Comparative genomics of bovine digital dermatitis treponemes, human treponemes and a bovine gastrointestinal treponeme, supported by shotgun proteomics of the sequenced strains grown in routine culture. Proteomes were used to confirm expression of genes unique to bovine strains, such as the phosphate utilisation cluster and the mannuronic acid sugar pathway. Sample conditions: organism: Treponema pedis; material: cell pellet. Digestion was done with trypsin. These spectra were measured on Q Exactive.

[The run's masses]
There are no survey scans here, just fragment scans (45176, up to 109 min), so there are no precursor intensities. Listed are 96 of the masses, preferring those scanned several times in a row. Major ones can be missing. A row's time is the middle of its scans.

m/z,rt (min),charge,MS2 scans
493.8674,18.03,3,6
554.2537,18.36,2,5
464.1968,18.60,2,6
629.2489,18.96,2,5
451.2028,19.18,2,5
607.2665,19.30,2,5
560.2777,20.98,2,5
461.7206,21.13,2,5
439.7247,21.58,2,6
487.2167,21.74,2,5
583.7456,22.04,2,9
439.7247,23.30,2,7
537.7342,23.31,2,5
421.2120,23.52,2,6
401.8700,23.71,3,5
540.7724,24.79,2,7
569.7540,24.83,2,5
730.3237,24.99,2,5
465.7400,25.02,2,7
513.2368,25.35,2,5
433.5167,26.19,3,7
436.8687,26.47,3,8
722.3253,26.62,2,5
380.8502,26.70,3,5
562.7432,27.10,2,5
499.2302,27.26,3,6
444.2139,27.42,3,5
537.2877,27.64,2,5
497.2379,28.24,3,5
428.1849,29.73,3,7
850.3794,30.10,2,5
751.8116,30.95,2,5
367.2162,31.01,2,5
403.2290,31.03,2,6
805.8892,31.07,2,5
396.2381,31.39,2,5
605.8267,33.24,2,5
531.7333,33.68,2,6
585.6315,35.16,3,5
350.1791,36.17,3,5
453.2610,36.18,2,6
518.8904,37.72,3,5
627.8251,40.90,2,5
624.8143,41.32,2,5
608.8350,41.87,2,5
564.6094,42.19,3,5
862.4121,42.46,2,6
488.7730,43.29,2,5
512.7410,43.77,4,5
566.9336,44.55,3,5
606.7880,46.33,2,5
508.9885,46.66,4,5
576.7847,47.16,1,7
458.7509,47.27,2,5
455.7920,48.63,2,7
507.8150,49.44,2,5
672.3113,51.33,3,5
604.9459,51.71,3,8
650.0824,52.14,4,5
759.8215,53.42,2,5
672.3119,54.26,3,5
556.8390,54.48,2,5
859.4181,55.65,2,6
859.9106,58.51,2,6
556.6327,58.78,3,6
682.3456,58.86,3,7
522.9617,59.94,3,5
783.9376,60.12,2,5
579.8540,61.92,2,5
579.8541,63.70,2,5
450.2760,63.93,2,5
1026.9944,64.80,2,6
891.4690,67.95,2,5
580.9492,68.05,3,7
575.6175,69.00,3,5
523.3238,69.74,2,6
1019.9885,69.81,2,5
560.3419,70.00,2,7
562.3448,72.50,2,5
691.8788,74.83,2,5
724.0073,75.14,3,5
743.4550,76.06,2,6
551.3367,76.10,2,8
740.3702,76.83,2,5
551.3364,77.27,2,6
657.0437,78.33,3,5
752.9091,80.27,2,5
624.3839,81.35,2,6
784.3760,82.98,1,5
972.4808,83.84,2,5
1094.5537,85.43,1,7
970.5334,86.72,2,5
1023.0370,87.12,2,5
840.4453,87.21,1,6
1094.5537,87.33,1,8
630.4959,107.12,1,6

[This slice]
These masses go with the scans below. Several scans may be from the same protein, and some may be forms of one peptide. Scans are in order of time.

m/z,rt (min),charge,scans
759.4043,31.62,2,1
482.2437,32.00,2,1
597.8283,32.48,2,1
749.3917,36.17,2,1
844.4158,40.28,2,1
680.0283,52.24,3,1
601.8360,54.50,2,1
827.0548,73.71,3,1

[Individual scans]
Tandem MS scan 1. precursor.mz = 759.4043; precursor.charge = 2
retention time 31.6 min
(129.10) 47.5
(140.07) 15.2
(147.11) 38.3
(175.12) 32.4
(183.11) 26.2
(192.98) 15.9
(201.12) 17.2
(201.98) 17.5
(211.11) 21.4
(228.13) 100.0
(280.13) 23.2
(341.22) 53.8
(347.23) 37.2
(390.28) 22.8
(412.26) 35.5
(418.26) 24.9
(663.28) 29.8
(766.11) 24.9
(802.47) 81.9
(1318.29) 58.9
Top hit: unknown

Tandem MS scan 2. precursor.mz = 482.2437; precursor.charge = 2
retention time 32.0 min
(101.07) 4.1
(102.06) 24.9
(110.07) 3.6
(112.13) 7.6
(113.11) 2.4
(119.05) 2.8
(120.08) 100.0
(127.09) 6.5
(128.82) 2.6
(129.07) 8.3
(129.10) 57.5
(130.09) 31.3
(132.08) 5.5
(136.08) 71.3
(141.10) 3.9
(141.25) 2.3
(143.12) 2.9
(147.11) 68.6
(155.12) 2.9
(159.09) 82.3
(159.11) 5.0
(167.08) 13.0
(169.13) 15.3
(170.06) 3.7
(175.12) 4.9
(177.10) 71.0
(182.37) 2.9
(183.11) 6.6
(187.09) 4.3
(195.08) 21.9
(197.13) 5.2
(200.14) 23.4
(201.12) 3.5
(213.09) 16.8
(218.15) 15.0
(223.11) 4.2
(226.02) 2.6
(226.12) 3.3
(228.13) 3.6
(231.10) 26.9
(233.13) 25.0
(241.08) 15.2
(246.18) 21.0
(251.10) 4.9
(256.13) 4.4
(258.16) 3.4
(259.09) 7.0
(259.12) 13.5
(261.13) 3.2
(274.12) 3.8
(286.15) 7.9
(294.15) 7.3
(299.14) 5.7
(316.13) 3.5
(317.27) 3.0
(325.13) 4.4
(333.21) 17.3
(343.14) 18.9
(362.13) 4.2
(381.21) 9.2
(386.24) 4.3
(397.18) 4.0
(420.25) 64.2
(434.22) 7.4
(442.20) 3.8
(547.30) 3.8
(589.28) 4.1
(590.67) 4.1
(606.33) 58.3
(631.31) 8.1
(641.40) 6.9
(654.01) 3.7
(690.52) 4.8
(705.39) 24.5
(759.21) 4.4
Top hit: EEVWSSVK - secure
Protein: Protein translocase subunit SecE (secE, S5ZY54, Treponema pedis)
Peak assignments:
102.06 a1+
129.10 y1-H2O+
130.09 y1-NH3+
147.11 y1+
159.09 immonium W
231.10 a2+
241.08 b2-H2O+
246.18 y2+
259.09 b2+
333.21 y3+
420.25 y4+
606.33 y5+
705.39 y6+

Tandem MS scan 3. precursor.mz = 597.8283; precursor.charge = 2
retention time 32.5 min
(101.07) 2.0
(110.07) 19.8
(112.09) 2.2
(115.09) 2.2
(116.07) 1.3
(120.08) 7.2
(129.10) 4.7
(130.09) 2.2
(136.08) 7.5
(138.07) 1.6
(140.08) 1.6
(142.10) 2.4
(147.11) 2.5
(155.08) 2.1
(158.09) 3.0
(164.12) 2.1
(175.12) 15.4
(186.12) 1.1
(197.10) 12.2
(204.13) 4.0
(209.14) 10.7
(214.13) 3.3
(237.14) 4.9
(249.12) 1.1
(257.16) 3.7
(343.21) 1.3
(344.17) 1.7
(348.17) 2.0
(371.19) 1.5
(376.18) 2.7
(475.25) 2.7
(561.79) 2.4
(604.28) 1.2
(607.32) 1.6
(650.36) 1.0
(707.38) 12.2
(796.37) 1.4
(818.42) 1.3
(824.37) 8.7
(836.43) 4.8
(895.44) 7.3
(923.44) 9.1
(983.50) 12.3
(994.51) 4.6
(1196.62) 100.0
Top hit: HVELQIVGDGK - secure
Protein: biotin carboxylase (accC, S5ZW04, Treponema pedis)
Peak assignments:
101.07 immonium Q
110.07 immonium H
129.10 y1-H2O+
130.09 y1-NH3+
147.11 y1+
186.12 y2-H2O+
204.13 y2+
209.14 a2+
237.14 b2+
348.17 b3-H2O+
376.18 y4+
475.25 y5+
607.32 b5+
Apparently also in the isolation window: GRFEGGYGVVR, 2+, precursor 598.81. Ions: y1+ 175.12, b2+ 214.13, b6+ 604.28, y6+ 650.36, y7+ 707.38, b8+ 824.37, y8+ 836.43, b9+ 923.44, y9+ 983.50

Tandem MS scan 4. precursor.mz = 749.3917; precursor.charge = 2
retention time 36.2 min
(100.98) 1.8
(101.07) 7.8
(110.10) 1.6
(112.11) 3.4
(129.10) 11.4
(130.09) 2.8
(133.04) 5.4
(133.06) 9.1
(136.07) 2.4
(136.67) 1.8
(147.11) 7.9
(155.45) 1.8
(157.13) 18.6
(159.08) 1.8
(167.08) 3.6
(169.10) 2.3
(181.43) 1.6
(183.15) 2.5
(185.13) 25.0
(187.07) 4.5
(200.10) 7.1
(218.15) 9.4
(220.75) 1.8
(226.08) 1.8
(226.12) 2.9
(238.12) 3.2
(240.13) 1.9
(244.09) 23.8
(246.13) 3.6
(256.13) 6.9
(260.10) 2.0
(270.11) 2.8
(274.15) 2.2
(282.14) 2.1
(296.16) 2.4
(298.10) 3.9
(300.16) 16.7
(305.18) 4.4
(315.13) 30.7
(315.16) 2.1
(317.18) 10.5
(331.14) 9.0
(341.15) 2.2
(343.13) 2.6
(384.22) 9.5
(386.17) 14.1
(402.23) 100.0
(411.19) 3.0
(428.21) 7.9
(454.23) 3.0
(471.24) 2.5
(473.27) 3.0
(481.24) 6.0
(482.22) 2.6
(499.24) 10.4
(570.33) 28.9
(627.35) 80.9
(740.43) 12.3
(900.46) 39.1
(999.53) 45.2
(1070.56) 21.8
Top hit: LADQAVC[Carbamidomethyl]IGPAPSAK - secure
Protein: biotin carboxylase (accC, S5ZW04, Treponema pedis)
Peak assignments:
101.07 immonium Q
129.10 y1-H2O+
130.09 y1-NH3+
133.04 immonium C(cam)
147.11 y1+
157.13 a2+
159.08 internal SA
169.10 internal PA
185.13 b2+
187.07 internal AD
200.10 internal QA
218.15 y2+
226.12 internal GPA
238.12 internal APS-H2O
244.09 internal DQ
256.13 internal APS
282.14 b3-H2O+
300.16 b3+
305.18 y3+
315.13 internal ADQ
331.14 internal AVC[Carbamidomethyl]
384.22 y4-H2O+
386.17 internal ADQA
402.23 y4+
411.19 b4-NH3+
428.21 b4+
473.27 y5+
481.24 b5-H2O+
482.22 b5-NH3+
570.33 y6+
627.35 y7+
740.43 y8+
900.46 y9+
999.53 y10+
1070.56 y11+

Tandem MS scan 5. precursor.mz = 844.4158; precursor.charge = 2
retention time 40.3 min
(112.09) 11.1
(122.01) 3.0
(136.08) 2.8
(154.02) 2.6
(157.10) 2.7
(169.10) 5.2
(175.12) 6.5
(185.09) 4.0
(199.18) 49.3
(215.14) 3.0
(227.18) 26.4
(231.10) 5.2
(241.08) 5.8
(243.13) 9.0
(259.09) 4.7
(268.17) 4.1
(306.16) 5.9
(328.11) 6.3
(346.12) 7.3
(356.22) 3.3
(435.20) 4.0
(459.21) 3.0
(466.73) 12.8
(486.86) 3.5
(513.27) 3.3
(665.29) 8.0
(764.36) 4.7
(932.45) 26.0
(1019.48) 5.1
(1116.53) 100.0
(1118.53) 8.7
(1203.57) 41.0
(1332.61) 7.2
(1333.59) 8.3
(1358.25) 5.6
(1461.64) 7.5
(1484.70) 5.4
Top hit: LIEESPSPAVTEEMR - secure
Protein: biotin carboxylase (accC, S5ZW04, Treponema pedis)
Peak assignments:
157.10 internal SP-CO
169.10 internal PA
175.12 y1+
185.09 internal SP
199.18 a2+
215.14 internal IE-CO
227.18 b2+
231.10 internal TE
241.08 internal EE-H2O
243.13 internal IE
259.09 internal EE
268.17 internal PAV
306.16 y2+
328.11 internal EES-H2O
346.12 internal EES
356.22 b3+
435.20 y3+
459.21 internal IEES
466.73 y8++
665.29 y5+
764.36 y6+
932.45 y8+
1019.48 y9+
1116.53 y10+
1203.57 y11+
1332.61 y12+
1461.64 y13+

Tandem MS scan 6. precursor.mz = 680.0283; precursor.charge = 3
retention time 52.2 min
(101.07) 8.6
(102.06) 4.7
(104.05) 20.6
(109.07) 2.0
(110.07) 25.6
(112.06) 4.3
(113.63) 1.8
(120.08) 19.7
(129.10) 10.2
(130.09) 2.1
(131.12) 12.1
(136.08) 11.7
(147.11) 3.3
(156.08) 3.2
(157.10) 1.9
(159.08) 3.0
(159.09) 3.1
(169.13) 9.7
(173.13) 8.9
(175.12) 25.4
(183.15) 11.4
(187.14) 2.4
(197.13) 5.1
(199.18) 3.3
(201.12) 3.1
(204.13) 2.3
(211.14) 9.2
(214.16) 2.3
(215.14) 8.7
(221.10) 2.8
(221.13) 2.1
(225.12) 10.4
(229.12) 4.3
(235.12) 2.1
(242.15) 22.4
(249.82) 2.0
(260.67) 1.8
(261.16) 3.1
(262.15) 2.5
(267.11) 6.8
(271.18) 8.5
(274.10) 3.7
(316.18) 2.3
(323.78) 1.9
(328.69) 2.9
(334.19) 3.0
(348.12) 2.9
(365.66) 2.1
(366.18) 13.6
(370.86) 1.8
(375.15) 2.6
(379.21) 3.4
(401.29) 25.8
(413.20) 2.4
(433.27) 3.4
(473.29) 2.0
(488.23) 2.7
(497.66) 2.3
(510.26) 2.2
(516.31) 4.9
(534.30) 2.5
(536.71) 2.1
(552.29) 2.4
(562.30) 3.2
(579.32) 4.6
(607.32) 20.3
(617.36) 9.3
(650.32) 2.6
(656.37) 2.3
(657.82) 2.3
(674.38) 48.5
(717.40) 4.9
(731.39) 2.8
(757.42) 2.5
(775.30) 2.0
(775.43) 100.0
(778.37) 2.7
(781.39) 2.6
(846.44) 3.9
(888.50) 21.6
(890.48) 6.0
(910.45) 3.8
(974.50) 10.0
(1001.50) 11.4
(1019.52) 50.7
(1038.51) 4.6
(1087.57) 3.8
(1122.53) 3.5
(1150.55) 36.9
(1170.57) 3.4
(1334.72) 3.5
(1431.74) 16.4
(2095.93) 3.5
Top hit: IQVEHPVSEMITGTDIIR - secure
Protein: biotin carboxylase (accC, S5ZW04, Treponema pedis)
Peak assignments:
101.07 immonium Q
102.06 immonium E
104.05 immonium M
110.07 immonium H
159.08 internal TG
169.13 internal PV-CO
175.12 y1+
187.14 internal IT-CO
197.13 internal PV
201.12 internal VE-CO
214.16 a2+
215.14 internal IT
225.12 b2-NH3+
229.12 internal VE
235.12 internal HP
242.15 b2+
267.11 internal EH
271.18 y2-NH3+
274.10 internal GTD
328.69 y6-H2O++
334.19 internal HPV
348.12 internal SEM
366.18 internal VEH
375.15 internal TGTD
379.21 y7-H2O++
401.29 y3+
510.26 b9++
516.31 y4+
579.32 a5+
607.32 b5+
617.36 y5+
656.37 y6-H2O+
674.38 y6+
757.42 y7-H2O+
775.43 y7+
888.50 y8+
890.48 b8+
1001.50 b9-H2O+
1019.52 b9+
1150.55 b10+
1334.72 y12+
1431.74 y13+

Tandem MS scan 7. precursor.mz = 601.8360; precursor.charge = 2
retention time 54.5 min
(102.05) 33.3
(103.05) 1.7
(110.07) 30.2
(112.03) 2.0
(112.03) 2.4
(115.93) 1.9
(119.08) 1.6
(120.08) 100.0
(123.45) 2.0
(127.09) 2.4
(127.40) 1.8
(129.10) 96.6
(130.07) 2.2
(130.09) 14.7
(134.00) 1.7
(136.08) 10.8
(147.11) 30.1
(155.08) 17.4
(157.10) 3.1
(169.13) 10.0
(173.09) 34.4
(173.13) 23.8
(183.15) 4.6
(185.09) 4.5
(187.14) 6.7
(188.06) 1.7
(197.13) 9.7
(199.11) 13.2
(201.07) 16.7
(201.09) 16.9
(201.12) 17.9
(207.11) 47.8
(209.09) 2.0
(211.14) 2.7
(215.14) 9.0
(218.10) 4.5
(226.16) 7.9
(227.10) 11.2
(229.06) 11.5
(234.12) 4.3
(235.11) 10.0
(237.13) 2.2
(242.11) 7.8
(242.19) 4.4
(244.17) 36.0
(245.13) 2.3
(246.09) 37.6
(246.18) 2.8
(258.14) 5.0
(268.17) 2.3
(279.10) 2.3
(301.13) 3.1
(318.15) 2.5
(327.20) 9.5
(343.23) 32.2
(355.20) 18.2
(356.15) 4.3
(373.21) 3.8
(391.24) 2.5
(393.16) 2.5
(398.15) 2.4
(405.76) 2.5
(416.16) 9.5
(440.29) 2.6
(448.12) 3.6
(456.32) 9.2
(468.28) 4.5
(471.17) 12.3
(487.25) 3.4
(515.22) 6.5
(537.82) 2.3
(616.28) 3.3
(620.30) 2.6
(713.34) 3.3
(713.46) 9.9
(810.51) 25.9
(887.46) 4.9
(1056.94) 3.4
Top hit: MNFPSGILPVK - secure
Protein: biotin carboxylase (accC, S5ZW04, Treponema pedis)
Peak assignments:
120.08 immonium F
129.10 y1-H2O+
130.09 y1-NH3+
147.11 y1+
218.10 a2+
229.06 b2-NH3+
242.11 internal PSG
246.09 b2+
246.18 y2+
258.14 internal SGI
343.23 y3+
355.20 internal PSGI
393.16 b3+
405.76 y8++
456.32 y4+
468.28 internal PSGIL
713.46 y7+
810.51 y8+

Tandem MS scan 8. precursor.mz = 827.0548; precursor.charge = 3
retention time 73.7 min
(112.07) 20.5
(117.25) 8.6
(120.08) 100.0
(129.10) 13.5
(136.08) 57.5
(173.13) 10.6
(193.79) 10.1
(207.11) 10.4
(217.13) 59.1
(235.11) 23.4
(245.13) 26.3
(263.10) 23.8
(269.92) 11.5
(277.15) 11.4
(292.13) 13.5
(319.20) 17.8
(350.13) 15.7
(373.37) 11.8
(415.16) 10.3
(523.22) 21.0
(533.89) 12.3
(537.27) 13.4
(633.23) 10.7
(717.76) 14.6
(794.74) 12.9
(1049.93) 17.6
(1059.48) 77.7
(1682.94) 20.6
Top hit: FDSFLYQGYTVVPFYDSMTAK - probable
Protein: biotin carboxylase (accC, S5ZW04, Treponema pedis)
Peak assignments:
120.08 immonium F
129.10 y1-H2O+
136.08 immonium Y
217.13 internal PF-CO
235.11 a2+
245.13 internal PF
263.10 b2+
277.15 internal LY
292.13 internal YQ
319.20 y3+
350.13 b3+
523.22 internal PFYD
537.27 y5+
1059.48 y9+

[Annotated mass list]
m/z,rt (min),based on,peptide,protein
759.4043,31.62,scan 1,unassigned,-
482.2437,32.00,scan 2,EEVWSSVK,secE
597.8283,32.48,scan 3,HVELQIVGDGK,accC
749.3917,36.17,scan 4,LADQAVC[Carbamidomethyl]IGPAPSAK,accC
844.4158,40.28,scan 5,LIEESPSPAVTEEMR,accC
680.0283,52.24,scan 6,IQVEHPVSEMITGTDIIR,accC
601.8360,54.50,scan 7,MNFPSGILPVK,accC
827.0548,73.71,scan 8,FDSFLYQGYTVVPFYDSMTAK,accC

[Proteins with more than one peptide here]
- Scans 3, 4, 5, 6, 7 and 8: 6 peptides of biotin carboxylase (accC, S5ZW04, Treponema pedis). These scans cover residues 44-58, 208-218, 238-252, 292-309, 320-330 and 359-379 of its 441 residues.